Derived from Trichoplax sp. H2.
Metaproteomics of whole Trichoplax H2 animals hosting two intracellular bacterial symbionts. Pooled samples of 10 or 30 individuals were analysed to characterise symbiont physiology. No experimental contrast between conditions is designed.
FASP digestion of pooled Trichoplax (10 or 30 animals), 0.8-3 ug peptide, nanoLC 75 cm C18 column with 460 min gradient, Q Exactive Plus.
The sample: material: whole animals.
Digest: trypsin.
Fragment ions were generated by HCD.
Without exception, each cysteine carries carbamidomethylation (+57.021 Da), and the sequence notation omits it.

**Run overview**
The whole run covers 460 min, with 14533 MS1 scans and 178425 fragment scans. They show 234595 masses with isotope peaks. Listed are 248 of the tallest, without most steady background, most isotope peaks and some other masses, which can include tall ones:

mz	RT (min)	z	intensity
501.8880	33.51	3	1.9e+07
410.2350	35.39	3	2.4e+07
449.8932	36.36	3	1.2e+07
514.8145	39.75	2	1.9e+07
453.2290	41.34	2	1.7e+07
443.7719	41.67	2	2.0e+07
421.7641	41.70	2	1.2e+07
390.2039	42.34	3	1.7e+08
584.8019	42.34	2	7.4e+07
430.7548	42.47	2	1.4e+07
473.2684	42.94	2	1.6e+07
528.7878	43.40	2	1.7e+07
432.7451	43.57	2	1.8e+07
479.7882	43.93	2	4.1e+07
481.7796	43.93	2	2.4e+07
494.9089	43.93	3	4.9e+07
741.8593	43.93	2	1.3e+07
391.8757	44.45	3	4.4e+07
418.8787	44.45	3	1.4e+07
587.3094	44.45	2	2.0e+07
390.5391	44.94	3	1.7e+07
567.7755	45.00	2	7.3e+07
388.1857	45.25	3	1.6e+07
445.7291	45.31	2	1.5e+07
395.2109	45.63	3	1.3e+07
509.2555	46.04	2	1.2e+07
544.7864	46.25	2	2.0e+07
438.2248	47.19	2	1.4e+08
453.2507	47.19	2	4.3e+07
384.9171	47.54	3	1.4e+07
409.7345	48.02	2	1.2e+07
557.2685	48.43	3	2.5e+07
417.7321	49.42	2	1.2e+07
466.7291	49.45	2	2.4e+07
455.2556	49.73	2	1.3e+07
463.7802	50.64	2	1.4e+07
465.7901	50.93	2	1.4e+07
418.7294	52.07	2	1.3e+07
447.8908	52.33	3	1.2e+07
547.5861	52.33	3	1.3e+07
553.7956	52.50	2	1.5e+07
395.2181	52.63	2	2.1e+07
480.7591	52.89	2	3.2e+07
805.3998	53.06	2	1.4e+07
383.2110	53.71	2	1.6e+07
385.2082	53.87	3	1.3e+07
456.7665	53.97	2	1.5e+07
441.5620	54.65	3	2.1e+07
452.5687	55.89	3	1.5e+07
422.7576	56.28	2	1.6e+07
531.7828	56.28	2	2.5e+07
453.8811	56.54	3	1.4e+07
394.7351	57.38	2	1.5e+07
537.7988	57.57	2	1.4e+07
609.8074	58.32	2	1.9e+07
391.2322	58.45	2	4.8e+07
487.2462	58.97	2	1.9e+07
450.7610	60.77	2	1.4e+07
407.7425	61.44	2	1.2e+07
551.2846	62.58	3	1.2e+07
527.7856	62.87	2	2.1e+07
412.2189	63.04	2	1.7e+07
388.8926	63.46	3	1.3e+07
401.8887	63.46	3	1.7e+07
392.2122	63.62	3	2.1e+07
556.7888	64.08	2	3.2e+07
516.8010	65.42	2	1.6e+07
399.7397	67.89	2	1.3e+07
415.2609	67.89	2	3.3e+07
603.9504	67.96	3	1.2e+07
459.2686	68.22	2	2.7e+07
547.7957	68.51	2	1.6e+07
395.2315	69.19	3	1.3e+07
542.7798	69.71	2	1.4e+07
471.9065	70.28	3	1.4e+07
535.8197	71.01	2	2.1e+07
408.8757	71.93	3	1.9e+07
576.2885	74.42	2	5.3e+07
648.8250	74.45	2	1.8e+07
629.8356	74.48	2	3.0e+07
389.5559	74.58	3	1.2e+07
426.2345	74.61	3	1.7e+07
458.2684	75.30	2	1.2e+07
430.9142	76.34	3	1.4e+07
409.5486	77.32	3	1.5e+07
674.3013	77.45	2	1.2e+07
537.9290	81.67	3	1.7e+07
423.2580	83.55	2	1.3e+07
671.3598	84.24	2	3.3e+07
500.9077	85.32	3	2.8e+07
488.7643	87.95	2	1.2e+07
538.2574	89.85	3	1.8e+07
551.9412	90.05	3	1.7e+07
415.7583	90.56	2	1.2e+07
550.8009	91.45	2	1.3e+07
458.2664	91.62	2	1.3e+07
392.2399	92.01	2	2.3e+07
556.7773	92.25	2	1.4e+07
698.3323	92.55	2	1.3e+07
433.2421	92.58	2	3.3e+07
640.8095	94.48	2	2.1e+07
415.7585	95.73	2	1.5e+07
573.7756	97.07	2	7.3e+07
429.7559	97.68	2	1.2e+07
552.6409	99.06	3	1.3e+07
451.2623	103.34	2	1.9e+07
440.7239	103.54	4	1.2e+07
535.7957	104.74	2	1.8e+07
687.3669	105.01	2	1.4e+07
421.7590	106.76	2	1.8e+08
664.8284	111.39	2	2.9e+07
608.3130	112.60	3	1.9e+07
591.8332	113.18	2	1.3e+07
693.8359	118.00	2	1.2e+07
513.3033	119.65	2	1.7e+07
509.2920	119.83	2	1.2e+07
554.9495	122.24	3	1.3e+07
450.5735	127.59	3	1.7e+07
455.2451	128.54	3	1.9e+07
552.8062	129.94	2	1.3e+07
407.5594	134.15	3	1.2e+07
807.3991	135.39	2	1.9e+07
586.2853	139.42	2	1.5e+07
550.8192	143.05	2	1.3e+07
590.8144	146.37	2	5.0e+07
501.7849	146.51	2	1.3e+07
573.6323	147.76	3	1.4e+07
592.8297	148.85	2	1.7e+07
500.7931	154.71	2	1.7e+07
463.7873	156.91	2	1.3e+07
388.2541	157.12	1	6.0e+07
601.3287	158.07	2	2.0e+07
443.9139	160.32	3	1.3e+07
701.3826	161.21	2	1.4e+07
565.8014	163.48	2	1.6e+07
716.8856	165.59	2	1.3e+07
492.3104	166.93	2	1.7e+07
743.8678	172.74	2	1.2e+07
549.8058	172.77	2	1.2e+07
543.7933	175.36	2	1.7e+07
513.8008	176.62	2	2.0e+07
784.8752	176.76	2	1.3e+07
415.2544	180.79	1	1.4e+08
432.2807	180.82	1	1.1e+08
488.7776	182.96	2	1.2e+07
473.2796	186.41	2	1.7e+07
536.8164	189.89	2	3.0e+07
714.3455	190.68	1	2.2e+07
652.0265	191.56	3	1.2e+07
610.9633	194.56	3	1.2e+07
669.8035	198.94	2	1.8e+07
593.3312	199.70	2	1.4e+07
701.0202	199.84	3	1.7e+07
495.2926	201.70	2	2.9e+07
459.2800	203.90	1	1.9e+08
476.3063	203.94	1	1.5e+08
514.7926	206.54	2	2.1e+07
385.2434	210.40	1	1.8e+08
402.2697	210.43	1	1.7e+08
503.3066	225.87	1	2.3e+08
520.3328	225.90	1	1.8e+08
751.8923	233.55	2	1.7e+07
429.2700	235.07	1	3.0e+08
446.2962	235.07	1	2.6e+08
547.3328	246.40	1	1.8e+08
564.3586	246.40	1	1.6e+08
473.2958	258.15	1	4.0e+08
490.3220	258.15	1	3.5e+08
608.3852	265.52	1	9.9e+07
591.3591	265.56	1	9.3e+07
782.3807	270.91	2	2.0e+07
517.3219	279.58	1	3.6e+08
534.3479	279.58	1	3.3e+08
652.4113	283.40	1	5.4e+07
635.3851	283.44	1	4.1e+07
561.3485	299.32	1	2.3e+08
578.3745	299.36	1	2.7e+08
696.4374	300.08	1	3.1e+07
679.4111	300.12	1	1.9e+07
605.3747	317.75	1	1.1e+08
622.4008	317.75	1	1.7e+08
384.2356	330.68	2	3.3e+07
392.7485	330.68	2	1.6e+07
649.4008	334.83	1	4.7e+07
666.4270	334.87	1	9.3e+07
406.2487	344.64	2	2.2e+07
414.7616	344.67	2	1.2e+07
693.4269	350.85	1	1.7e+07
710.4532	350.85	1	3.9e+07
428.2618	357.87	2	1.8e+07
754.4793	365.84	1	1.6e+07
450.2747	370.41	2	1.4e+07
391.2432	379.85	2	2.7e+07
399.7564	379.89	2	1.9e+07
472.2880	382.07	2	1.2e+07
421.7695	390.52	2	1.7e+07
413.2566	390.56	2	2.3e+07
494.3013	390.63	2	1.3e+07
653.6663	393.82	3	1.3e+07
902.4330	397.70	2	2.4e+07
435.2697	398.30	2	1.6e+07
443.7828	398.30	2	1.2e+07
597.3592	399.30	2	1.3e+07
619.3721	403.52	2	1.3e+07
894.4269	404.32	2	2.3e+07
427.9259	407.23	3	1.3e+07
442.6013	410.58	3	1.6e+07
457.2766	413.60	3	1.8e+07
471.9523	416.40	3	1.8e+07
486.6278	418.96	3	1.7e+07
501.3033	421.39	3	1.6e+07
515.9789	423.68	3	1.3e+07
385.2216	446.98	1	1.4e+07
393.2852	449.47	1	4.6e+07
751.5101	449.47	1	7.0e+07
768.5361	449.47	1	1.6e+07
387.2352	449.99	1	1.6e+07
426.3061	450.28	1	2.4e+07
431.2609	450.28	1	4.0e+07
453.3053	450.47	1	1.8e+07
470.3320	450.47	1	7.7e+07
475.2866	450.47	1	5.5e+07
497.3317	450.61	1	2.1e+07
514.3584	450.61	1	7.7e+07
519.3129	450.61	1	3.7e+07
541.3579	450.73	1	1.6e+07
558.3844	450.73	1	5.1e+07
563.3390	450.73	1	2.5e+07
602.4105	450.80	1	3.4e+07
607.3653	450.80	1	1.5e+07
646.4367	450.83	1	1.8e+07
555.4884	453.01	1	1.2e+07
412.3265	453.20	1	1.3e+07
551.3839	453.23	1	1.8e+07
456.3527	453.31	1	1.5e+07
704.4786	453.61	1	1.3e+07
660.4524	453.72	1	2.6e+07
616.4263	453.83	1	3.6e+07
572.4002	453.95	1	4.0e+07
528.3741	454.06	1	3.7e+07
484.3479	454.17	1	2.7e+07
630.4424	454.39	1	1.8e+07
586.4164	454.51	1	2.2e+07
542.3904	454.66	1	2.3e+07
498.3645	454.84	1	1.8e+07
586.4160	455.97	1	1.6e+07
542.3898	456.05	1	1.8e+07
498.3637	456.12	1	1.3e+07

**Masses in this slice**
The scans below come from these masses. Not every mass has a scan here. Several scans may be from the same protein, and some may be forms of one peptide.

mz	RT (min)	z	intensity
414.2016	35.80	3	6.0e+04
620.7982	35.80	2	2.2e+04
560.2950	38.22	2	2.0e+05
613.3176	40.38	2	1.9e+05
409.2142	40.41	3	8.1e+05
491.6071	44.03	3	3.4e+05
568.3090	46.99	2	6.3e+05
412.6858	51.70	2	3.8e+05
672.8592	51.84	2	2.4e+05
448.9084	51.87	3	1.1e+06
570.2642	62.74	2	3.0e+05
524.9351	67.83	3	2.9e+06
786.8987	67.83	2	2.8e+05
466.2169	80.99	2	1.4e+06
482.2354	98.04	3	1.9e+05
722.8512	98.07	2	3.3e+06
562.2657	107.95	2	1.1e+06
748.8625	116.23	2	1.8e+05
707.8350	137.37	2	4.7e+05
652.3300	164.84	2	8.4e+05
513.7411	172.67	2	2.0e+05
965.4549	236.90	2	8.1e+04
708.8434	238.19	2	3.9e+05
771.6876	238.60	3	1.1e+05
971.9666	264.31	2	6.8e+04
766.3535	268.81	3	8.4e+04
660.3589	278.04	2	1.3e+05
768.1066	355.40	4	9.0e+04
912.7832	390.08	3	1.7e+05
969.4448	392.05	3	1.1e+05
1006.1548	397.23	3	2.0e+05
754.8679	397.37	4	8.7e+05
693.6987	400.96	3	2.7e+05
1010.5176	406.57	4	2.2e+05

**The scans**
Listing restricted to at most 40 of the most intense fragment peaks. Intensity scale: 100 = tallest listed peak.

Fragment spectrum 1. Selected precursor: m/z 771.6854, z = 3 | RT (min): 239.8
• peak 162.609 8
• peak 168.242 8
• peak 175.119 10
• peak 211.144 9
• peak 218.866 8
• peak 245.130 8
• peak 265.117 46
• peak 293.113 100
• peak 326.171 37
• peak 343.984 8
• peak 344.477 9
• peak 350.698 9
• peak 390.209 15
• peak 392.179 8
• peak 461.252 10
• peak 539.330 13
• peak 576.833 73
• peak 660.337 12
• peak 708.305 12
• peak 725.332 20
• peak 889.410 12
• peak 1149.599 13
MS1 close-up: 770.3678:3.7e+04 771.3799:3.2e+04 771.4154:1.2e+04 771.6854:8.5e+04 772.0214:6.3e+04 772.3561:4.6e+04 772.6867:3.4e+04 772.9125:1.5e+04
Top candidate: YEVPIDFPTM(ox)NTNDQAATNR (0.90)
Protein: P-type domain-containing protein (TRIADDRAFT_25103, B3RWC4, Trichoplax adhaerens)
Annotation:
175.119,y1
211.144,int(PI)
245.130,int(FP)
265.117,a2
293.113,b2
326.171,int(EVP)
390.209,y3
392.179,b3
461.252,y4
660.337,y6
725.332,y13^2
889.410,y8

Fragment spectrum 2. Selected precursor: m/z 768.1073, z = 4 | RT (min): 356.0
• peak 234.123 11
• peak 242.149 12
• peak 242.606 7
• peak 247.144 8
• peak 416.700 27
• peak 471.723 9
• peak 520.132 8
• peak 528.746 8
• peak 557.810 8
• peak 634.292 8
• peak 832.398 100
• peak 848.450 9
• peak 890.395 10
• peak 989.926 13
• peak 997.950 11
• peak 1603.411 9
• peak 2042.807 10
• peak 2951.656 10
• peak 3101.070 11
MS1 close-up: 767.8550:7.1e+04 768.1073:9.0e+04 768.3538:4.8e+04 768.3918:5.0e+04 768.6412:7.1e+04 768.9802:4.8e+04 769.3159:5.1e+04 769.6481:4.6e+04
Top candidate: QAWGTHYDVHSLYGYSEIQPTLEGCR as its M+2 isotope (0.60)
Protein: P-type domain-containing protein (TRIADDRAFT_25103, B3RWC4, Trichoplax adhaerens), if the peptide is right
Annotation:
242.149,int(IQ)
416.700,y7^2
471.723,y8-18^2
634.292,y5
832.398,y7
997.950,b17^2

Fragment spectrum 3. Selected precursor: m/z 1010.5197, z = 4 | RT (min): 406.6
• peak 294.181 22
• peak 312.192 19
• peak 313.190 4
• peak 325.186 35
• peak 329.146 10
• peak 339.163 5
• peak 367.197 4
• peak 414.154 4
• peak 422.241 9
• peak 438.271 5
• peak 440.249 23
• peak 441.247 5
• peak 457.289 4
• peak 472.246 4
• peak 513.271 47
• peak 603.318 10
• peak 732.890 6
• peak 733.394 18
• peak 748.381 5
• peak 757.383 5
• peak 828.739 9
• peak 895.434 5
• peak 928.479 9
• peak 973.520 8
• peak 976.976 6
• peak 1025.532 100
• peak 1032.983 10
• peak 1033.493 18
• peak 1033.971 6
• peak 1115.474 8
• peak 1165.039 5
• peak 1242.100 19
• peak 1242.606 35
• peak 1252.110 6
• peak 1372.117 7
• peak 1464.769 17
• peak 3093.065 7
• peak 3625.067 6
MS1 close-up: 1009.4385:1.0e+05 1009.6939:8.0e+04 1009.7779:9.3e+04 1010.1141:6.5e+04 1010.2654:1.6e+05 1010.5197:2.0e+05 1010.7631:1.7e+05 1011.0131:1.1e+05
Top candidate: AQEPAFLGLAFRGEDGEFEPLNIAPLTQPPDLPEVMK as its M+2 isotope (0.50) / AQEPAFLGLAFRGEDGEFEPLN(deam)IAPLTQPPDLPEVMK as its M+1 isotope (0.05)
Either deamidation, or the instrument picked a heavier isotope.
Protein: Elongin-B (TRIADDRAFT_59247, B3S597, Trichoplax adhaerens), if the peptide is right
Annotation, assuming the first:
294.181,int(PLT-18)
312.192,int(PLT)
325.186,int(PLN)
329.146,b3
438.271,int(PLNI)
440.249,int(PLTQ)
513.271,y9^2
603.318,y5
732.890,y13^2
733.394,y13^2 isotope
757.383,b7
928.479,y8
1025.532,y9
1032.983,b19^2
1033.493,b19^2 isotope
1242.606,b23-18^2
1464.769,y13

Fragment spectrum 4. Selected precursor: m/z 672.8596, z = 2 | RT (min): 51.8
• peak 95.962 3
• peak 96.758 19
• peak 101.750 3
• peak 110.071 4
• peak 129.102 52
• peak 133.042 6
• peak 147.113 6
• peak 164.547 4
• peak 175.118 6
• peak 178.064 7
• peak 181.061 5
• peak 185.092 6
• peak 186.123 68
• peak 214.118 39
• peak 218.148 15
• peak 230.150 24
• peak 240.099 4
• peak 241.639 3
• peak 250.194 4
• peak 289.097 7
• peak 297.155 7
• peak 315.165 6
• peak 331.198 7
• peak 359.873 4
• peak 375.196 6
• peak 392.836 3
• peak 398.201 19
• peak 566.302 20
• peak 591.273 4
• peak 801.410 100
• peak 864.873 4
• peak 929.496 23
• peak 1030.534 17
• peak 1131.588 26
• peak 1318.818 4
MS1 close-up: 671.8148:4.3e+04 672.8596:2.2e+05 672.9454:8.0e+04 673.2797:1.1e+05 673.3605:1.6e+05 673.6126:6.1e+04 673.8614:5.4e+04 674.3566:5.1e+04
Top candidate: NVTTKPISEAER (0.99)
Protein: SAP domain-containing protein (TRIADDRAFT_54088, B3RR28, Trichoplax adhaerens)
Annotation:
175.118,y1
186.123,a2
214.118,b2
230.150,int(TK)
297.155,b3-18
315.165,b3
331.198,int(TTK)
375.196,y3
398.201,b4-18
566.302,y10^2
591.273,y5
801.410,y7
929.496,y8
1030.534,y9
1131.588,y10

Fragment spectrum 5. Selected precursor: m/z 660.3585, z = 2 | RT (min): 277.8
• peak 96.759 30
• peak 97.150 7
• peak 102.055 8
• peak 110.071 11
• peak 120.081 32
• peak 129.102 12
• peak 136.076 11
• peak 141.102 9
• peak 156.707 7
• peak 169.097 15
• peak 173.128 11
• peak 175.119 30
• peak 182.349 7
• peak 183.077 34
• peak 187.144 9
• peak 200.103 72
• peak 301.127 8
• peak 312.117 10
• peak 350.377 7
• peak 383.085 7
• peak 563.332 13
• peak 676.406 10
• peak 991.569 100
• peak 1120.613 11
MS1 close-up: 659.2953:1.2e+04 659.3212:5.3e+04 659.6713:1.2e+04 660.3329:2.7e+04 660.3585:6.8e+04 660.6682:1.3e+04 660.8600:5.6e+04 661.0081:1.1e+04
Top candidate: AQEPAFLGLAFR (0.90)
Protein: Elongin-B (TRIADDRAFT_59247, B3S597, Trichoplax adhaerens)
Annotation:
102.055,E immonium
120.081,F immonium
141.102,int(PA-28)
169.097,int(PA)
175.119,y1
183.077,b2-17
200.103,b2
312.117,b3-17
563.332,y5
676.406,y6
991.569,y9
1120.613,y10

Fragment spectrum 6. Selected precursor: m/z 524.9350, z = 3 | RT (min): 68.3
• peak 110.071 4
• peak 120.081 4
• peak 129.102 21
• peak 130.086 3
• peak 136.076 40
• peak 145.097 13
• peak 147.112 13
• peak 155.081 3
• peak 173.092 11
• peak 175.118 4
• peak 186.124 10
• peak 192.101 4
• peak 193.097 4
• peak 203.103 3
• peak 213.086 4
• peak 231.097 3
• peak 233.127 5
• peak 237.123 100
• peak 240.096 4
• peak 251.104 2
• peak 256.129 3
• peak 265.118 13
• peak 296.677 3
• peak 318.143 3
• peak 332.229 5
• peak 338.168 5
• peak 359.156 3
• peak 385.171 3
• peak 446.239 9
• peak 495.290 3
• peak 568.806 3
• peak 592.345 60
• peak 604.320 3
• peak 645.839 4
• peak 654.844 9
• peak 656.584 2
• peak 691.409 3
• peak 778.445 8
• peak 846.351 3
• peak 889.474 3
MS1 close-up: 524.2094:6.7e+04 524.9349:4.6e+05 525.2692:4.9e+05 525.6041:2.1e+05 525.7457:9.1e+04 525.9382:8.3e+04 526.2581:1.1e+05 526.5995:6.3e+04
Top candidate: TYTATEQSVPYGKK (0.99)
Protein: P-type domain-containing protein (TRIADDRAFT_25103, B3RWC4, Trichoplax adhaerens)
Annotation:
129.102,y1-18
130.086,y1-17
136.076,Y immonium
145.097,int(TA-28)
147.112,y1
155.081,int(TA-18)
173.092,int(TA)
186.124,int(GK)
203.103,int(TE-28)
213.086,int(TE-18)
231.097,int(TE)
237.123,a2
265.118,b2
296.677,y5^2
318.143,int(PYG)
332.229,y3
338.168,a3
359.156,int(TEQ)
446.239,int(PYGK)
495.290,y4
568.806,y10^2
592.345,y5
604.320,y11^2
645.839,y12-18^2
654.844,y12^2
691.409,y6
778.445,y7
889.474,y8-17

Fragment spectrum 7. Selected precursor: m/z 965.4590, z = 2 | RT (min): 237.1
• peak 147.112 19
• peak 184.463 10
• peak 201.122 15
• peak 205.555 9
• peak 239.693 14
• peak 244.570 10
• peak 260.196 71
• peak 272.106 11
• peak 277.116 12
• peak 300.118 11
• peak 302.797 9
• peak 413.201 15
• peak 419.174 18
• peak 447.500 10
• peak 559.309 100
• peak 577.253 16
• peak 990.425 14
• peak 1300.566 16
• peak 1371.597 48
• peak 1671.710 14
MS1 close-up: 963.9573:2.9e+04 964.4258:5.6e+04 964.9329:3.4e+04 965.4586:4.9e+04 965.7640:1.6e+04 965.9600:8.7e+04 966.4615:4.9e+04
Top candidate: unidentified

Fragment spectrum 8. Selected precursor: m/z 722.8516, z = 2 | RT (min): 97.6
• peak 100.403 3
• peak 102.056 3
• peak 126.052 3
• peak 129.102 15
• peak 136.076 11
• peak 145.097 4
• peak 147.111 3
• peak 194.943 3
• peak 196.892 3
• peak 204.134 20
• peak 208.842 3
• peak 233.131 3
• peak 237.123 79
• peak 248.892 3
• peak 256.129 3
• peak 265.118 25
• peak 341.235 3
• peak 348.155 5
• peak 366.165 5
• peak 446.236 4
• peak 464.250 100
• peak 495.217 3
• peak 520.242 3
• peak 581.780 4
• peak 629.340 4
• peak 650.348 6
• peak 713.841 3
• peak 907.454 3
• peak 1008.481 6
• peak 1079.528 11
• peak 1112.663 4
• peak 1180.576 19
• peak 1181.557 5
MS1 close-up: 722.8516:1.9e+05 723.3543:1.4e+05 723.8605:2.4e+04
Against scan 6, this peptide measures about 128.09 Da lighter. Recurring here: that scan's b2 and y1. Moved by the same mass: that scan's y3 to 204.134 (y2 here), y5 to 464.250 (y4 here), y7 to 650.348 (y6 here).
Top candidate: TYTATEQSVPYGK (0.99)
Protein: P-type domain-containing protein (TRIADDRAFT_25103, B3RWC4, Trichoplax adhaerens)
Annotation:
102.056,E immonium
129.102,y1-18
136.076,Y immonium
147.111,y1
204.134,y2
237.123,a2
265.118,b2
348.155,b3-18
366.165,b3
446.236,y4-18
464.250,y4
520.242,b5-18
581.780,y11-18^2
650.348,y6
713.841,parent-18^2
907.454,y8
1008.481,y9
1079.528,y10
1180.576,y11

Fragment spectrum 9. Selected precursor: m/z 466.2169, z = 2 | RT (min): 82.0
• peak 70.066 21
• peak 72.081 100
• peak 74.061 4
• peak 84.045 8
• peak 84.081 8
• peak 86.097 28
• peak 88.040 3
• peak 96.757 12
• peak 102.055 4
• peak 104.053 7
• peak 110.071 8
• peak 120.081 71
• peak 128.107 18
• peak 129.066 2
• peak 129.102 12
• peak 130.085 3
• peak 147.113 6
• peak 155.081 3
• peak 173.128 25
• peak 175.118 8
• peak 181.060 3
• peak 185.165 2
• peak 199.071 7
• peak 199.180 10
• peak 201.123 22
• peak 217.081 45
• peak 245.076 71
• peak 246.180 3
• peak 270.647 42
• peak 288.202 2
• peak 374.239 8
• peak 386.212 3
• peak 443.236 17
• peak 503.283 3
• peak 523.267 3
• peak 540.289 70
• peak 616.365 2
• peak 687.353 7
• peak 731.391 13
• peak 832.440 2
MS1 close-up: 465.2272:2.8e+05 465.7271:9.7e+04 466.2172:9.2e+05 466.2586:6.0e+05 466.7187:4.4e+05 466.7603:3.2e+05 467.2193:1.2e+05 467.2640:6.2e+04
Top candidate: DEFPGPNR (0.99)
Protein: P-type domain-containing protein (TRIADDRAFT_25103, B3RWC4, Trichoplax adhaerens)
Annotation:
70.066,P immonium
84.045,E-18 immonium
88.040,a1
102.055,E immonium
120.081,F immonium
155.081,int(PG)
175.118,y1
217.081,a2
245.076,b2
270.647,y5^2
386.212,y3
443.236,y4
523.267,y5-17
540.289,y5
687.353,y6
Probable second peptide in the scan: VTDLEGAVK, charge 2, m/z 466.26; its peaks: y1 147.113, b2 201.123, y2 246.180, y4 374.239, y5 503.283, y6 616.365, y7 731.391, y8 832.440

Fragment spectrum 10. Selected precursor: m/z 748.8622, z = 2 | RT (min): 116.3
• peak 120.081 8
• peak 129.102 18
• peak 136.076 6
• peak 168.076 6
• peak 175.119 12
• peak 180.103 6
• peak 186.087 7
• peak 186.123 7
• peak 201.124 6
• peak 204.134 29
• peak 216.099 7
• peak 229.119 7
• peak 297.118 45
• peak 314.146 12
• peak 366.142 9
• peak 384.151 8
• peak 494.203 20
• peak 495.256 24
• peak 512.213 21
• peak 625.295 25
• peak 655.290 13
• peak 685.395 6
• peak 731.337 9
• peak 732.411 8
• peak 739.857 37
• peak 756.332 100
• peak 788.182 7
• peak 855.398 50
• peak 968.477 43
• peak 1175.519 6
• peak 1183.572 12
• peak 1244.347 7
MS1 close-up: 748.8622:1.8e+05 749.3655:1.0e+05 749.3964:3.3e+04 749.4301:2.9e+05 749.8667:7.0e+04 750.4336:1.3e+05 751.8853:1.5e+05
Top candidate: QGQSQLVTCSGFGK (0.99)
Protein: DNA damage-binding protein 1 (TRIADDRAFT_18324, B3RLC6, Trichoplax adhaerens)
Annotation:
120.081,F immonium
129.102,y1-18
168.076,b2-18
186.087,b2
186.123,y2-18
201.124,int(VT)
204.134,y2
216.099,int(QS)
297.118,b3-17
314.146,b3
384.151,b4-17
495.256,y5
512.213,b5-17
625.295,b6-17
655.290,y6
739.857,parent-18^2
756.332,y7
855.398,y8
968.477,y9
1183.572,y11

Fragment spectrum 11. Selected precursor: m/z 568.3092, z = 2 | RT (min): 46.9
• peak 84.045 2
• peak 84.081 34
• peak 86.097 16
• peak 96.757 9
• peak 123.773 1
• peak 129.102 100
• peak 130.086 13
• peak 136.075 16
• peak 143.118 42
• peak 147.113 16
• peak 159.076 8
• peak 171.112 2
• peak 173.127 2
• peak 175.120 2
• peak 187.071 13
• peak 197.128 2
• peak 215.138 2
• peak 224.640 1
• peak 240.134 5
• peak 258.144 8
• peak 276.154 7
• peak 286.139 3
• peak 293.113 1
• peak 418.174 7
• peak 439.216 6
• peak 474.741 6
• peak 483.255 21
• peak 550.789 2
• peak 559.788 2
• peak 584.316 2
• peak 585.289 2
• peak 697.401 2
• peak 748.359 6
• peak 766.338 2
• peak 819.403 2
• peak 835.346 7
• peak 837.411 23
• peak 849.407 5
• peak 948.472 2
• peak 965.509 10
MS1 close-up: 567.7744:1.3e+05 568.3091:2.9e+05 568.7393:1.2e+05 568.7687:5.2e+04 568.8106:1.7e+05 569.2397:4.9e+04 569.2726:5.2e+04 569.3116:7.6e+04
Top candidate: GIKGNNLYEK (0.99)
Protein: P-type domain-containing protein (TRIADDRAFT_25103, B3RWC4, Trichoplax adhaerens)
Annotation:
84.045,E-18 immonium
84.081,K-17 immonium
86.097,L/I immonium
129.102,y1-18
130.086,y1-17
136.075,Y immonium
143.118,a2
147.113,y1
171.112,b2
258.144,y2-18
276.154,y2
293.113,int(YE)
439.216,y3
474.741,y8-17^2
483.255,y8^2
559.788,parent-17^2
584.316,b6
697.401,b7
819.403,y7-18
837.411,y7
948.472,y8-17
965.509,y8

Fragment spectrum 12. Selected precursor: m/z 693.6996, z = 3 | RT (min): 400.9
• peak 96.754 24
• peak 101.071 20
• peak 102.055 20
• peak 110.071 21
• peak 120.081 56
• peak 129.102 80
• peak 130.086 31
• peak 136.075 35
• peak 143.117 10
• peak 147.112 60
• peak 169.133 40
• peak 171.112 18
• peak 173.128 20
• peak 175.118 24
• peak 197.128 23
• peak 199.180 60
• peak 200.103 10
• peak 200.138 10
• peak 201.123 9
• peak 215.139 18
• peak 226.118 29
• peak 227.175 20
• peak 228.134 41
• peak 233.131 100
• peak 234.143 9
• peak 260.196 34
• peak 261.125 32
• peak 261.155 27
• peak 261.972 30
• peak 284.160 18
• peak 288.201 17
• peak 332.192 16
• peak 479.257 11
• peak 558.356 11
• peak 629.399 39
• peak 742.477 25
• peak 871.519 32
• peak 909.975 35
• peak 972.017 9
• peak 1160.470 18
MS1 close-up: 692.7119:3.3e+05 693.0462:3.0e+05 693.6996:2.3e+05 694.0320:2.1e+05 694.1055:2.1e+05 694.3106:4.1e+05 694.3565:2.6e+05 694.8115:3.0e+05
Top candidate: M(ox)LSEDELRDAVLLVFANK (0.90)
Protein: ADP-ribosylation factor (TRIADDRAFT_19616, B3RIL9, Trichoplax adhaerens)
Annotation:
102.055,E immonium
120.081,F immonium
129.102,y1-18
130.086,y1-17
147.112,y1
197.128,b2-64
233.131,a2
261.125,b2
261.155,y2
284.160,b3-64
332.192,y3
479.257,y4
909.975,b16^2

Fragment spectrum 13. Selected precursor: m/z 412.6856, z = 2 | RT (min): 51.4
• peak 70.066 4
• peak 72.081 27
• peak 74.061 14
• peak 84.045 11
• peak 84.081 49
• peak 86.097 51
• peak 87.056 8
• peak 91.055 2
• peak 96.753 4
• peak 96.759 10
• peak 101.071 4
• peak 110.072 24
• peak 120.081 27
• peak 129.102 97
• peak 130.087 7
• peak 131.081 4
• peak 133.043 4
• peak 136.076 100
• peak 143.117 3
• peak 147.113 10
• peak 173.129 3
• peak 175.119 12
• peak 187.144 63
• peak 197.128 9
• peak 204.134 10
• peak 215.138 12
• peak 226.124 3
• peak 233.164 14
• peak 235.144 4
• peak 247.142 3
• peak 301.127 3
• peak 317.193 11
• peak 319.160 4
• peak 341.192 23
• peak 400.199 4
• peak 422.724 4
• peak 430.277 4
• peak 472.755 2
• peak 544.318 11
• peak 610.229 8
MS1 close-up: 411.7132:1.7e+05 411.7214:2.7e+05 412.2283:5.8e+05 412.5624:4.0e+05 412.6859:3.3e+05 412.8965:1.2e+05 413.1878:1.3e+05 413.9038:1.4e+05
Top candidate: TLCMDGK (0.98)
Protein: P-type domain-containing protein (TRIADDRAFT_25103, B3RWC4, Trichoplax adhaerens)
Annotation:
74.061,a1
84.081,K-17 immonium
86.097,L/I immonium
129.102,y1-18
130.087,y1-17
133.043,C(cam) immonium
147.113,y1
187.144,a2
197.128,b2-18
204.134,y2
215.138,b2
319.160,y3
610.229,y5

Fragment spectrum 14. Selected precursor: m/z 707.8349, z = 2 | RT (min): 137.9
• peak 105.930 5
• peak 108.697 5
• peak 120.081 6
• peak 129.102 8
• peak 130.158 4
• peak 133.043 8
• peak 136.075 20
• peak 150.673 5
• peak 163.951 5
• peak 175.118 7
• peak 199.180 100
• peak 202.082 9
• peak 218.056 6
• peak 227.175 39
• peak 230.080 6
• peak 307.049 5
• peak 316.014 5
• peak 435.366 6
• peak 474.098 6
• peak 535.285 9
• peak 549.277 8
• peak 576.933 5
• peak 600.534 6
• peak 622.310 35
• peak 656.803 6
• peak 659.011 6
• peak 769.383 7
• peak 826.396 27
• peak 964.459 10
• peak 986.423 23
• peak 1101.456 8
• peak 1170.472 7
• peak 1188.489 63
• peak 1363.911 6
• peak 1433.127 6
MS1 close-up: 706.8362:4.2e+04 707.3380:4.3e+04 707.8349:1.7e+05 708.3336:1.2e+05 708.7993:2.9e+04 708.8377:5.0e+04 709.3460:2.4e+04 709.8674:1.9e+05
Top candidate: LLSDCGFSTSTAR (0.99)
Protein: Elongin-B (TRIADDRAFT_59247, B3S597, Trichoplax adhaerens)
Annotation:
120.081,F immonium
133.043,C(cam) immonium
175.118,y1
199.180,a2
218.056,int(CG)
227.175,b2
535.285,y5
622.310,y6
769.383,y7
826.396,y8
986.423,y9
1101.456,y10
1170.472,y11-18
1188.489,y11

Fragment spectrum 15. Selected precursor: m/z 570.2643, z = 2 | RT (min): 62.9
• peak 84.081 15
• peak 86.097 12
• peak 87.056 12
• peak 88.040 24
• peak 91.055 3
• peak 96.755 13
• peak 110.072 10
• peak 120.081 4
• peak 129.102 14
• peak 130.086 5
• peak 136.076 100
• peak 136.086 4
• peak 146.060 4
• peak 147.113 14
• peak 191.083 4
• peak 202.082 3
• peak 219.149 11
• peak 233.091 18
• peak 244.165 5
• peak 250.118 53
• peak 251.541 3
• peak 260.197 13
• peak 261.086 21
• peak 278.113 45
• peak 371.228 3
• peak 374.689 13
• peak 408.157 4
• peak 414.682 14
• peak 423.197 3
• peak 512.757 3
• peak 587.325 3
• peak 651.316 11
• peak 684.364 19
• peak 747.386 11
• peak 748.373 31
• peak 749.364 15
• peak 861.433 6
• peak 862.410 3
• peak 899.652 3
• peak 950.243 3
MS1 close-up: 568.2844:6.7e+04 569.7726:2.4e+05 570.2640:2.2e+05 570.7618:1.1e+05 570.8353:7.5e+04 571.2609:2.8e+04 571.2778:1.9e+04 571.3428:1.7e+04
Top candidate: YNNPPYM(ox)PK (0.99)
Protein: P-type domain-containing protein (TRIADDRAFT_25103, B3RWC4, Trichoplax adhaerens)
Annotation:
84.081,K-17 immonium
87.056,N immonium
129.102,y1-18
130.086,y1-17
136.076,Y immonium
147.113,y1
244.165,y2
250.118,a2
261.086,b2-17
278.113,b2
374.689,y6^2
408.157,int(PYM(ox))
423.197,y7-17^2
651.316,y5
748.373,y6
862.410,y7

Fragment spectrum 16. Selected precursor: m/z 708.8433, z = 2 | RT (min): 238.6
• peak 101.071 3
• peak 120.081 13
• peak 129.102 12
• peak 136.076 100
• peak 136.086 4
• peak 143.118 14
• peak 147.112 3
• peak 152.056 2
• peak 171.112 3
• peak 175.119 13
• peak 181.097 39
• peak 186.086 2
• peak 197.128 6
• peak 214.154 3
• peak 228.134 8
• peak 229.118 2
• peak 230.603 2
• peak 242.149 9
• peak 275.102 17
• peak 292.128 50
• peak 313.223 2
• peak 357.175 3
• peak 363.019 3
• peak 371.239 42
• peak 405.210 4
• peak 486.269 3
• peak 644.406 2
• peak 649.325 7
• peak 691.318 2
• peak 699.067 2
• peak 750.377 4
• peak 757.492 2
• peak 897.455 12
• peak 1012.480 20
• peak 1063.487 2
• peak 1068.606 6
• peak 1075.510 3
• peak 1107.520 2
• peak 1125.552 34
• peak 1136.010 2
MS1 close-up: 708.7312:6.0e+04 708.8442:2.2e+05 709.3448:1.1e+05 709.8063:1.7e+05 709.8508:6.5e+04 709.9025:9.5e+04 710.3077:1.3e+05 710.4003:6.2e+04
Top candidate: YQLDFTYDPVR (0.99)
Protein: P-type domain-containing protein (TRIADDRAFT_25103, B3RWC4, Trichoplax adhaerens)
Annotation:
101.071,Q immonium
120.081,F immonium
136.076,Y immonium
175.119,y1
197.128,int(PV)
214.154,int(QL-28)
229.118,int(LD)
242.149,int(QL)
275.102,b2-17
292.128,b2
357.175,int(QLD)
371.239,y3
405.210,b3
486.269,y4
649.325,y5
750.377,y6
897.455,y7
1012.480,y8
1125.552,y9

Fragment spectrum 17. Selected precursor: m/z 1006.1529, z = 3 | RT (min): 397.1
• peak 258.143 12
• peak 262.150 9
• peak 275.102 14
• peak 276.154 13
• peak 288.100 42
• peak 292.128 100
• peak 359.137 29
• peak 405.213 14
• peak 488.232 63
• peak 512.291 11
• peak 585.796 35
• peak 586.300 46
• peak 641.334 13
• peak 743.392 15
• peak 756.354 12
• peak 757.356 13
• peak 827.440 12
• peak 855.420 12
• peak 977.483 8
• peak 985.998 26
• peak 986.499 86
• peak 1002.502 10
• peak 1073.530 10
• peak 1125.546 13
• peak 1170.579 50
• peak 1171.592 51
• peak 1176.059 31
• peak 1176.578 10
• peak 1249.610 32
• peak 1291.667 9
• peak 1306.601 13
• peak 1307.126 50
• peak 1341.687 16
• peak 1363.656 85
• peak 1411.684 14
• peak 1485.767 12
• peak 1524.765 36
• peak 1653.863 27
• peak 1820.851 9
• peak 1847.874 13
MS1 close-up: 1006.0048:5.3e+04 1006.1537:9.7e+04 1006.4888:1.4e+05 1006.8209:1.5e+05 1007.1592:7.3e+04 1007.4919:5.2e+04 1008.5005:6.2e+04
Top candidate: YQLDFTYDPVRYDGLPAFVDELHSR (0.90)
Protein: P-type domain-containing protein (TRIADDRAFT_25103, B3RWC4, Trichoplax adhaerens)
Annotation:
262.150,y2
275.102,b2-17
292.128,b2
405.213,b3
512.291,y4
585.796,y10^2
586.300,y10^2 isotope
641.334,y5
756.354,y6
855.420,y7
977.483,y17-17^2
985.998,y17^2
1002.502,y8
1073.530,y9
1170.579,y10
1171.592,y10 isotope
1306.601,y22^2

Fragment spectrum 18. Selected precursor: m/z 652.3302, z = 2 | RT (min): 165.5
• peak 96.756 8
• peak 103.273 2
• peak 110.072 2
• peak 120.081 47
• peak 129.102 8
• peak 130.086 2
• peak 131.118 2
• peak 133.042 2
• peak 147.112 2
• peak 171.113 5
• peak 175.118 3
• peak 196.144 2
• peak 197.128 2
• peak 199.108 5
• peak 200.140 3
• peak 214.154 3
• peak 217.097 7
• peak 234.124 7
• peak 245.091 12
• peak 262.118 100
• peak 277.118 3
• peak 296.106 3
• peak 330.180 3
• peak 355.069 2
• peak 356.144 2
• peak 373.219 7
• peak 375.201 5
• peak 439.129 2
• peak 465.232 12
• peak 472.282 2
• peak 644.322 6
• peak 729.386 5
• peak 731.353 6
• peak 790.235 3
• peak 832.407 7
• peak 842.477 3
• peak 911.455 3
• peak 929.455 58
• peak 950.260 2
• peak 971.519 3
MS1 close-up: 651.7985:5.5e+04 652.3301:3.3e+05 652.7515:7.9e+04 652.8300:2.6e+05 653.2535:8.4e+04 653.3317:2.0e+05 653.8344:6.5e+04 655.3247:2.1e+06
Top candidate: FNIPTSPEEAAK (0.99)
Protein: SAP domain-containing protein (TRIADDRAFT_54088, B3RR28, Trichoplax adhaerens)
Annotation:
120.081,F immonium
129.102,y1-18
130.086,y1-17
147.112,y1
171.113,int(PT-28)
199.108,int(PT)
200.140,y2-18
234.124,a2
245.091,b2-17
262.118,b2
356.144,int(PEE)
375.201,b3
465.232,y9^2
644.322,y6
731.353,y7
832.407,y8
929.455,y9

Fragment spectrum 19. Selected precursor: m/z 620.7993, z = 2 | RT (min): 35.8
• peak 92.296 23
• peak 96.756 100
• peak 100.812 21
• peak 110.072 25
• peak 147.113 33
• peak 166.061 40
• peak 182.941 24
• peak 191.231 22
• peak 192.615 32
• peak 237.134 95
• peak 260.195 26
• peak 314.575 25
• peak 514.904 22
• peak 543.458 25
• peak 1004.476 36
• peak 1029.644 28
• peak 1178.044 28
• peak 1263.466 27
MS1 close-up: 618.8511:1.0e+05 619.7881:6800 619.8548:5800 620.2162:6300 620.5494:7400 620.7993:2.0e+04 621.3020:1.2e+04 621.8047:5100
Top candidate: VHAGNENSGDLK (0.90)
Protein: Brix domain-containing protein (TRIADDRAFT_53120, B3RND0, Trichoplax adhaerens)
Annotation:
110.072,H immonium
147.113,y1
237.134,b2
260.195,y2
1004.476,y10

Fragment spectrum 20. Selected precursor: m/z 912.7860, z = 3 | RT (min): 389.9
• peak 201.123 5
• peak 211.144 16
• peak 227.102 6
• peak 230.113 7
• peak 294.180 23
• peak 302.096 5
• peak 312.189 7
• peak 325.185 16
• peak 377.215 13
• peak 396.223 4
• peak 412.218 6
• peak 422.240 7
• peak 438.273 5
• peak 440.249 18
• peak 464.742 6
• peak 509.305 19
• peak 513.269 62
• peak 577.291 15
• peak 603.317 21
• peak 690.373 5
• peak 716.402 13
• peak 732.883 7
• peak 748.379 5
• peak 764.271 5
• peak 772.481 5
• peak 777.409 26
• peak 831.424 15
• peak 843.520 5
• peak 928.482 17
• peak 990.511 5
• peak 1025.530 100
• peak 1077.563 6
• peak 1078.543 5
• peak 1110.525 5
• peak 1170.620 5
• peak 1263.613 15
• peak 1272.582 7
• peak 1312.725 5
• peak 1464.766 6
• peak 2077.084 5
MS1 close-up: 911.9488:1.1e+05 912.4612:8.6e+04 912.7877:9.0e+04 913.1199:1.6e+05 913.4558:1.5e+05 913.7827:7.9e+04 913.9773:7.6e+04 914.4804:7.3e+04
Top candidate: GEDGEFEPLNIAPLTQPPDLPEVMK (0.90)
Protein: Elongin-B (TRIADDRAFT_59247, B3S597, Trichoplax adhaerens)
Annotation:
211.144,int(PL)
227.102,int(EP)
230.113,int(TQ)
294.180,int(PLT-18)
302.096,b3
312.189,int(PLT)
325.185,int(PLN)
377.215,y3
396.223,int(NIAP)
440.249,int(PLTQ)
464.742,y8^2
509.305,int(PLNIA)
513.269,y9^2
577.291,y10^2
603.317,y5
716.402,y6
732.883,y13^2
764.271,b7
831.424,y7
928.482,y8
1025.530,y9
1272.582,b12
1464.766,y13

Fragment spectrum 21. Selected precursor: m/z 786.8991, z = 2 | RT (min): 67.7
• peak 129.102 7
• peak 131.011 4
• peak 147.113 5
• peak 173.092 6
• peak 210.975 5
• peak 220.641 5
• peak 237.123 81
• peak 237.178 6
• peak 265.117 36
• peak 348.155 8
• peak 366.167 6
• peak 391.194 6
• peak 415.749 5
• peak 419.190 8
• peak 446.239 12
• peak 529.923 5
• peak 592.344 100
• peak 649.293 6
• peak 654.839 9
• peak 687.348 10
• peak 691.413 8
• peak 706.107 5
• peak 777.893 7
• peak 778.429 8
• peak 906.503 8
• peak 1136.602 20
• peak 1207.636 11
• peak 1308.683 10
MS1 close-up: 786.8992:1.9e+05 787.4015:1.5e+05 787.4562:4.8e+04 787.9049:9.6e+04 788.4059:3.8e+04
The same neutral mass as scan 6, in a different charge state. Shared peaks include that scan's b2, y1, y5, y6 and y12^2.
Top candidate: TYTATEQSVPYGKK (0.99)
Protein: P-type domain-containing protein (TRIADDRAFT_25103, B3RWC4, Trichoplax adhaerens)
Annotation:
129.102,y1-18
147.113,y1
173.092,int(TA)
237.123,a2
265.117,b2
348.155,b3-18
366.167,b3
419.190,b4-18
446.239,int(PYGK)
592.344,y5
649.293,b6-18
654.839,y12^2
691.413,y6
777.893,parent-18^2
906.503,y8
1136.602,y10
1207.636,y11
1308.683,y12

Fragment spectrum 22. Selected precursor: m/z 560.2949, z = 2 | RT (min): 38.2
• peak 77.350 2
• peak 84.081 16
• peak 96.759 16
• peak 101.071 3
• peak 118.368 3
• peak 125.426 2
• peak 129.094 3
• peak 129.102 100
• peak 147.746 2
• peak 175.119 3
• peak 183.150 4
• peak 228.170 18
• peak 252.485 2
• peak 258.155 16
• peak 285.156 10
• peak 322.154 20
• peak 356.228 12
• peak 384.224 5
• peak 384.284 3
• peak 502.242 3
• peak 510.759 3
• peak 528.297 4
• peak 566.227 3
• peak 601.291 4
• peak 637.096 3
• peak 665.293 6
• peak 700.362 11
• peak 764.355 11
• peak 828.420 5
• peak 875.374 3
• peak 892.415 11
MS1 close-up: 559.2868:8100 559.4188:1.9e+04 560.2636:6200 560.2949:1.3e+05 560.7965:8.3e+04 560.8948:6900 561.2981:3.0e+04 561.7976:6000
Top candidate: VKQVVEDM(ox)R (0.99)
Protein: P-type domain-containing protein (TRIADDRAFT_25103, B3RWC4, Trichoplax adhaerens)
Annotation:
84.081,K-17 immonium
101.071,Q immonium
175.119,y1
228.170,b2
258.155,y2-64
322.154,y2
356.228,b3
502.242,y8-17^2
510.759,y8^2
528.297,parent-64^2
566.227,y4
601.291,y5-64
665.293,y5
700.362,y6-64
764.355,y6
828.420,y7-64
892.415,y7

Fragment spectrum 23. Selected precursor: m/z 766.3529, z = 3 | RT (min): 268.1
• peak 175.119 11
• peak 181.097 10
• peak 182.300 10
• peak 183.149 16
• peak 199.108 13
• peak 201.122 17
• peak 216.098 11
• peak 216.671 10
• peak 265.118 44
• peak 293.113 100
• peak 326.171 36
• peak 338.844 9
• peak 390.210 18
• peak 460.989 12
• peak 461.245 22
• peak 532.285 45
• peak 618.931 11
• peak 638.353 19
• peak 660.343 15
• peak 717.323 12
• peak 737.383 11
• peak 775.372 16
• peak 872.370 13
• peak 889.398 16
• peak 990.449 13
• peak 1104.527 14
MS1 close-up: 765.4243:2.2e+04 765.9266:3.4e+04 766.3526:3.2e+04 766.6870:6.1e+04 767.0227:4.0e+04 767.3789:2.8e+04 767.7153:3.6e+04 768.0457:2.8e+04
Relative to scan 1, this peptide measures about 16.00 Da lighter. Shared peaks include that scan's b2, y1, y3, y4, y6 and y8. Shifted by that mass, divided by the ion's charge: scan 1's y13^2 to 717.323.
Top candidate: YEVPIDFPTMNTNDQAATNR (0.99)
Protein: P-type domain-containing protein (TRIADDRAFT_25103, B3RWC4, Trichoplax adhaerens)
Annotation:
175.119,y1
181.097,int(PT-18)
199.108,int(PT)
216.098,int(NT)
265.118,a2
293.113,b2
326.171,int(EVP)
390.210,y3
461.245,y4
532.285,y5
660.343,y6
717.323,y13^2
775.372,y7
889.398,y8
990.449,y9

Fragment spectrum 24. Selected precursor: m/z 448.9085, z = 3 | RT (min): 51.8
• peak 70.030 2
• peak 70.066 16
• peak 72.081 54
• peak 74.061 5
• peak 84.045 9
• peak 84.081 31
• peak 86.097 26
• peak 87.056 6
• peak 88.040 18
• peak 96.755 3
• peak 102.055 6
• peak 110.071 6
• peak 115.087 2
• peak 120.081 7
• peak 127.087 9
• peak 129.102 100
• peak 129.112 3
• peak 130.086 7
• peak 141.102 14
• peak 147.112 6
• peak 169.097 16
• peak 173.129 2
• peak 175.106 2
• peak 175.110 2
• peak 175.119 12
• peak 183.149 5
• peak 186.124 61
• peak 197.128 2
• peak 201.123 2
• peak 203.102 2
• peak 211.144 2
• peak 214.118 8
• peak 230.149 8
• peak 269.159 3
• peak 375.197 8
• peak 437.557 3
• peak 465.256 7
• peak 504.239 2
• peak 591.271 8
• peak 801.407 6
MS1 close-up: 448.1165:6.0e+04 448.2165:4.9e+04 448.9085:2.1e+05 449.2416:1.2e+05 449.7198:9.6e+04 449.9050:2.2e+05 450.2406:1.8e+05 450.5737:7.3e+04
Same neutral mass as scan 4, in a different charge state and at about the same time. Recurring here: that scan's b2, y1, y3, y5 and y7.
Top candidate: NVTTKPISEAER (0.99)
Protein: SAP domain-containing protein (TRIADDRAFT_54088, B3RR28, Trichoplax adhaerens)
Annotation:
70.066,P immonium
72.081,V immonium
74.061,T immonium
84.045,E-18 immonium
84.081,K-17 immonium
86.097,L/I immonium
87.056,a1
102.055,E immonium
129.112,R immonium
173.129,int(VT-28)
175.106,int(TT-28)
175.119,y1
183.149,int(PI-28)
186.124,a2
201.123,int(VT)
203.102,int(TT)
211.144,int(PI)
214.118,b2
230.149,int(TK)
375.197,y3
465.256,y8^2
504.239,y4
591.271,y5
801.407,y7

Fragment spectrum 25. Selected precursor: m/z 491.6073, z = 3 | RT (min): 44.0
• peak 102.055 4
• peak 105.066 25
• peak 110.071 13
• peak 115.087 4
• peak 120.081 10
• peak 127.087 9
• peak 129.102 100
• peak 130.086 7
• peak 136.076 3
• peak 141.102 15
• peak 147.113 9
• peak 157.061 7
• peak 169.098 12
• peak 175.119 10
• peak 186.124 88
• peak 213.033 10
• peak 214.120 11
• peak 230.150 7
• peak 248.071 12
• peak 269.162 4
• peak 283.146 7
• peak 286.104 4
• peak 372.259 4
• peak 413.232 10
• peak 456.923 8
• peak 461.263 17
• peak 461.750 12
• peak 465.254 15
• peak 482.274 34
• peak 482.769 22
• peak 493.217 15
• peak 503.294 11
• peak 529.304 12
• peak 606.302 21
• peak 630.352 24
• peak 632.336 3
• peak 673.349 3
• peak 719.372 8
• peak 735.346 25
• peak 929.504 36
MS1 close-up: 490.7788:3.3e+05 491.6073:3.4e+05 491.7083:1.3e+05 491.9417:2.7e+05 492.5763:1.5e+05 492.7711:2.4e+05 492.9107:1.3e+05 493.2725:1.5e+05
Compared with scan 4, the neutral mass is about 128.10 Da heavier. Shared peaks include scan 4's b2. Shifted by that mass, divided by the ion's charge: scan 4's y3 to 503.294 (y4 here), y5 to 719.372 (y6 here), y7 to 929.504 (y8 here), y10^2 to 630.352 (y11^2 here).
Top candidate: NVTTKPISEAERK (0.99)
Protein: SAP domain-containing protein (TRIADDRAFT_54088, B3RR28, Trichoplax adhaerens)
Annotation:
102.055,E immonium
129.102,y1-18
130.086,y1-17
147.113,y1
186.124,a2
214.120,b2
465.254,y8^2
503.294,y4
529.304,y9^2
630.352,y11^2
632.336,y5
719.372,y6
929.504,y8

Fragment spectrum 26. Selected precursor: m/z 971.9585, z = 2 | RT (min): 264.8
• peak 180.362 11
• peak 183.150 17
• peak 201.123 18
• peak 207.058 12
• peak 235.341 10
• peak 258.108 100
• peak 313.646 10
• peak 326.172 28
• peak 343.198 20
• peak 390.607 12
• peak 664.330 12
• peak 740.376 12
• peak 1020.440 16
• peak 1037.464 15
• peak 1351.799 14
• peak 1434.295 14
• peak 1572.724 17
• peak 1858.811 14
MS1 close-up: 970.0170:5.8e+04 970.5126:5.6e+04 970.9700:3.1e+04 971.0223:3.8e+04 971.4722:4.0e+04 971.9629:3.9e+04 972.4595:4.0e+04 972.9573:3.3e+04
Top candidate: AADIPLDVQYGDLDYM(ox)K (0.60)
Protein: P-type domain-containing protein (TRIADDRAFT_25103, B3RWC4, Trichoplax adhaerens), if the peptide is right
Annotation:
258.108,b3
326.172,int(DIP)
1020.440,y8
1572.724,y13

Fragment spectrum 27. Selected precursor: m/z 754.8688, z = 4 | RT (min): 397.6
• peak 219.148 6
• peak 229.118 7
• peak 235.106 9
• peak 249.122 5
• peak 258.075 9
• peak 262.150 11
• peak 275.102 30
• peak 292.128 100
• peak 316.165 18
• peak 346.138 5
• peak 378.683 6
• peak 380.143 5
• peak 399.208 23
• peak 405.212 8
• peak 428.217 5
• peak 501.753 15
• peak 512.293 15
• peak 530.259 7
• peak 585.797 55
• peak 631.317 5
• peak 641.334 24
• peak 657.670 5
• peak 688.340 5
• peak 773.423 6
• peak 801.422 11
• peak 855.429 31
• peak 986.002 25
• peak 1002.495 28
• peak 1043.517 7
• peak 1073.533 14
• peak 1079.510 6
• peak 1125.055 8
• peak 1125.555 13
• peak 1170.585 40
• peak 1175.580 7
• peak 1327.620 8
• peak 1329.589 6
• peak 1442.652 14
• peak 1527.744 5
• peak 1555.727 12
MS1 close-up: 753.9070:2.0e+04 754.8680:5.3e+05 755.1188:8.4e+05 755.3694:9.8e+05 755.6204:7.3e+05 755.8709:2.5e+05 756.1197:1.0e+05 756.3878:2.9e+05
Same neutral mass as scan 17, in a different charge state and at about the same time. The peaks in common include that scan's y4, y5, y7, y8, y9, y10, y10^2 and y17^2.
Top candidate: YQLDFTYDPVRYDGLPAFVDELHSR (0.99)
Protein: P-type domain-containing protein (TRIADDRAFT_25103, B3RWC4, Trichoplax adhaerens)
Annotation:
229.118,int(LD)
249.122,int(FT)
262.150,y2
275.102,b2-17
292.128,b2
316.165,int(PAF)
378.683,y6^2
380.143,int(TYD)
399.208,y3
405.212,b3
428.217,y7^2
501.753,y8^2
512.293,y4
530.259,int(PAFVD)
585.797,y10^2
631.317,int(PVRYD)
641.334,y5
657.670,y17^3
688.340,int(PVRYDG)
855.429,y7
986.002,y17^2
1002.495,y8
1043.517,y18^2
1073.533,y9
1125.055,y19^2
1125.555,y19^2 isotope
1170.585,y10
1175.580,y20^2

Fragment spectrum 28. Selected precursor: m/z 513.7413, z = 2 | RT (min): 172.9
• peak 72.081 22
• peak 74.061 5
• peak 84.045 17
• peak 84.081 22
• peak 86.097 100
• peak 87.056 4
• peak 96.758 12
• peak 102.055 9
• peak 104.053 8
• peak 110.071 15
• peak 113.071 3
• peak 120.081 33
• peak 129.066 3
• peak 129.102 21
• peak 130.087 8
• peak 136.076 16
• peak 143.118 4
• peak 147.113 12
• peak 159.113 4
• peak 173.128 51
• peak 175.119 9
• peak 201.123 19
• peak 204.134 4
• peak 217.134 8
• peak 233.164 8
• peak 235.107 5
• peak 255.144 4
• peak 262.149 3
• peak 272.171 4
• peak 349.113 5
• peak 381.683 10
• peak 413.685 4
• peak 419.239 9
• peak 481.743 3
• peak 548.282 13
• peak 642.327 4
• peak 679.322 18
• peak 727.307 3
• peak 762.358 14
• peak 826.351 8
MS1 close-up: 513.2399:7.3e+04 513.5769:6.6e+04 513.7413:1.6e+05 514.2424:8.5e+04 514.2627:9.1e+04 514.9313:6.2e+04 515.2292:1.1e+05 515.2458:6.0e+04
Top candidate: SLM(ox)MEFPR (0.98)
Protein: P-type domain-containing protein (TRIADDRAFT_25103, B3RWC4, Trichoplax adhaerens)
Annotation:
84.045,E-18 immonium
86.097,L/I immonium
102.055,E immonium
104.053,M immonium
120.081,F immonium
173.128,a2
175.119,y1
201.123,b2
255.144,y2-17
272.171,y2
381.683,y6-64^2
413.685,y6^2
419.239,y3
481.743,parent-64^2
548.282,y4
679.322,y5
762.358,y6-64
826.351,y6

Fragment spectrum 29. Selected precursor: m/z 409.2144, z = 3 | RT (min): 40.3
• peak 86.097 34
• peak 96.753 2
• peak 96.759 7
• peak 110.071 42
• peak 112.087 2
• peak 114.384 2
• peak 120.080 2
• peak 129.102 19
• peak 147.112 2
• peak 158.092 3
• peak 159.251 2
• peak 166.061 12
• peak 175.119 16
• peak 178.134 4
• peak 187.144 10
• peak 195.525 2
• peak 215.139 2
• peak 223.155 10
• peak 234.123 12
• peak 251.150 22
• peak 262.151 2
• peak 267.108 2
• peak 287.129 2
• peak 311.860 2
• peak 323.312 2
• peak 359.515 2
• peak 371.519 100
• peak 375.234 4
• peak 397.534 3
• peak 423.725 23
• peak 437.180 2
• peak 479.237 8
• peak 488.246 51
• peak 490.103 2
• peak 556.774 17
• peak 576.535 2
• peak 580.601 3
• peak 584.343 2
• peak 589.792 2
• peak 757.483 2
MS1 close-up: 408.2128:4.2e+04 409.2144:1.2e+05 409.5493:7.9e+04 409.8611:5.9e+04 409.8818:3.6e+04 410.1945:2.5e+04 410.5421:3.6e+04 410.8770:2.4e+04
Top candidate: LHEARDELSR (0.99)
Protein: ADP-ribosylation factor (TRIADDRAFT_19616, B3RIL9, Trichoplax adhaerens)
Annotation:
86.097,L/I immonium
110.071,H immonium
112.087,R-17 immonium
158.092,y1-17
175.119,y1
223.155,a2
251.150,b2
262.151,y2
267.108,int(HE)
371.519,y9^3
375.234,y3
423.725,y7^2
479.237,y8-18^2
488.246,y8^2
556.774,y9^2

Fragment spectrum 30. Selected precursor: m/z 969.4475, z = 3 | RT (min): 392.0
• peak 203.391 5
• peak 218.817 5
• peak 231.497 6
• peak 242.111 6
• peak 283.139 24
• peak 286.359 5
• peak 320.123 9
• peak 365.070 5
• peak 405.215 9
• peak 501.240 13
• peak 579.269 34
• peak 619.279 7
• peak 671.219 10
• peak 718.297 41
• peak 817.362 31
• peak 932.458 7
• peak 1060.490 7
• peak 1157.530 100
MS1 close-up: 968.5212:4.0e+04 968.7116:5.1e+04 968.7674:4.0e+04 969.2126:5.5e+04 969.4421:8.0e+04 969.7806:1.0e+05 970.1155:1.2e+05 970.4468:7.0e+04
Top candidate: FDGLWIDMNEPANFVPGSVVGCPNDR (0.90)
Protein: P-type domain-containing protein (TRIADDRAFT_25103, B3RWC4, Trichoplax adhaerens)
Annotation:
242.111,int(PGS)
283.139,int(PAN)
320.123,b3
501.240,y4
579.269,y11^2
619.279,b5
718.297,y6
817.362,y7
1060.490,y10
1157.530,y11

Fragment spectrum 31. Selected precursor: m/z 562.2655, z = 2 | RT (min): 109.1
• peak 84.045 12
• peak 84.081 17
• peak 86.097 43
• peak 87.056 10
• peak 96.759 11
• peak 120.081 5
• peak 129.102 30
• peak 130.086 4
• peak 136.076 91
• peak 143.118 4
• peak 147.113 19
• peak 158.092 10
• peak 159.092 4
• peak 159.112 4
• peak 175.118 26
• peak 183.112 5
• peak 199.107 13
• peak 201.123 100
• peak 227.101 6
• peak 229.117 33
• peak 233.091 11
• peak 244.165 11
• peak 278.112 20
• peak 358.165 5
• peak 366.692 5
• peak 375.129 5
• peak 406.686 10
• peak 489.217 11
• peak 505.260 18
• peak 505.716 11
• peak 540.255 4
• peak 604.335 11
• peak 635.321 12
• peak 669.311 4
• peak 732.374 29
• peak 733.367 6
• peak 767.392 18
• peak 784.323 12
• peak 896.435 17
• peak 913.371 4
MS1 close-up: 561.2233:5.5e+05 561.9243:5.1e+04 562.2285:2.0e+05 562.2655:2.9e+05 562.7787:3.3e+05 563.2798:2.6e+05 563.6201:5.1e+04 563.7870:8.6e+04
Compared with scan 15, this peptide measures about 16.00 Da lighter. Recurring here: that scan's b2, y1 and y2. Moved by the same mass, divided by the ion's charge: that scan's y5 to 635.321, y6 to 732.374, y6^2 to 366.692.
Top candidate: YNNPPYMPK (0.99)
Protein: P-type domain-containing protein (TRIADDRAFT_25103, B3RWC4, Trichoplax adhaerens)
Annotation:
84.081,K-17 immonium
87.056,N immonium
129.102,y1-18
130.086,y1-17
136.076,Y immonium
147.113,y1
244.165,y2
278.112,b2
366.692,y6^2
375.129,b3-17
489.217,int(PPYM)
635.321,y5
732.374,y6

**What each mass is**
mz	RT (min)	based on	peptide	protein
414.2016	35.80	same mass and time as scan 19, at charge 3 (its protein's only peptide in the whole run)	VHAGNENSGDLK	Brix domain-containing protein (B3RND0) (rests on one peptide)
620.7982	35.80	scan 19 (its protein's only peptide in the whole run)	VHAGNENSGDLK	Brix domain-containing protein (B3RND0) (rests on one peptide)
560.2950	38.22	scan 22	VKQVVEDM(ox)R	P-type domain-containing protein (B3RWC4)
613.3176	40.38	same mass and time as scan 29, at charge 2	LHEARDELSR	ADP-ribosylation factor (B3RIL9)
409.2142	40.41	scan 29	LHEARDELSR	ADP-ribosylation factor (B3RIL9)
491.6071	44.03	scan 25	NVTTKPISEAERK	SAP domain-containing protein (B3RR28)
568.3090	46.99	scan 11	GIKGNNLYEK	P-type domain-containing protein (B3RWC4)
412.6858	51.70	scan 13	TLCMDGK	P-type domain-containing protein (B3RWC4)
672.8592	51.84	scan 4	NVTTKPISEAER	SAP domain-containing protein (B3RR28)
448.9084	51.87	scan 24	NVTTKPISEAER	SAP domain-containing protein (B3RR28)
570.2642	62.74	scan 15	YNNPPYM(ox)PK	P-type domain-containing protein (B3RWC4)
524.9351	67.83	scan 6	TYTATEQSVPYGKK	P-type domain-containing protein (B3RWC4)
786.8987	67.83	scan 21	TYTATEQSVPYGKK	P-type domain-containing protein (B3RWC4)
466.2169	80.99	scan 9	DEFPGPNR	P-type domain-containing protein (B3RWC4)
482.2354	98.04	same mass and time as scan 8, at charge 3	TYTATEQSVPYGK	P-type domain-containing protein (B3RWC4)
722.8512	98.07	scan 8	TYTATEQSVPYGK	P-type domain-containing protein (B3RWC4)
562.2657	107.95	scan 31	YNNPPYMPK	P-type domain-containing protein (B3RWC4)
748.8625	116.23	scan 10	QGQSQLVTCSGFGK	DNA damage-binding protein 1 (B3RLC6)
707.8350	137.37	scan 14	LLSDCGFSTSTAR	Elongin-B (B3S597)
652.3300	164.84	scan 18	FNIPTSPEEAAK	SAP domain-containing protein (B3RR28)
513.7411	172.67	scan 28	SLM(ox)MEFPR	P-type domain-containing protein (B3RWC4)
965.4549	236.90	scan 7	unassigned	-
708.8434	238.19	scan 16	YQLDFTYDPVR	P-type domain-containing protein (B3RWC4)
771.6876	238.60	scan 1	YEVPIDFPTM(ox)NTNDQAATNR	P-type domain-containing protein (B3RWC4)
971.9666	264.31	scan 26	AADIPLDVQYGDLDYM(ox)K (uncertain)	P-type domain-containing protein (B3RWC4), if the peptide is right
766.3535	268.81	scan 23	YEVPIDFPTMNTNDQAATNR	P-type domain-containing protein (B3RWC4)
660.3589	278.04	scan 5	AQEPAFLGLAFR	Elongin-B (B3S597)
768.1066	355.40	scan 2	QAWGTHYDVHSLYGYSEIQPTLEGCR as its M+2 isotope (uncertain)	P-type domain-containing protein (B3RWC4), if the peptide is right
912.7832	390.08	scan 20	GEDGEFEPLNIAPLTQPPDLPEVMK	Elongin-B (B3S597)
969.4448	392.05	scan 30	FDGLWIDMNEPANFVPGSVVGCPNDR	P-type domain-containing protein (B3RWC4)
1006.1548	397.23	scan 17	YQLDFTYDPVRYDGLPAFVDELHSR	P-type domain-containing protein (B3RWC4)
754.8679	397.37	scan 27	YQLDFTYDPVRYDGLPAFVDELHSR	P-type domain-containing protein (B3RWC4)
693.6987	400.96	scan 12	M(ox)LSEDELRDAVLLVFANK	ADP-ribosylation factor (B3RIL9)
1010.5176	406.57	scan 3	AQEPAFLGLAFRGEDGEFEPLNIAPLTQPPDLPEVMK as its M+2 isotope (uncertain)	Elongin-B (B3S597), if the peptide is right

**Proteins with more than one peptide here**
- Scans 1, 6, 8, 9, 11, 13, 15, 16, 17, 21, 22, 23, 27, 28, 30 and 31: 12 peptides of P-type domain-containing protein (TRIADDRAFT_25103, B3RWC4, Trichoplax adhaerens). These scans cover residues 994-1007, 1051-1070, 1147-1154, 1250-1258, 1276-1300, 1380-1431 and 1595-1602 of its 1730 residues. Scans 2 and 26 may belong here too.
- Scans 4, 18, 24 and 25: 3 peptides of SAP domain-containing protein (TRIADDRAFT_54088, B3RR28, Trichoplax adhaerens). These scans cover residues 113-125 and 132-143 of its 227 residues.
- Scans 5, 14 and 20: 3 peptides of Elongin-B (TRIADDRAFT_59247, B3S597, Trichoplax adhaerens). These scans cover residues 87-136 of its 152 residues. Scan 3 may belong here too.
- Scans 12 and 29: 2 peptides of ADP-ribosylation factor (TRIADDRAFT_19616, B3RIL9, Trichoplax adhaerens). These scans cover residues 100-127 of its 181 residues.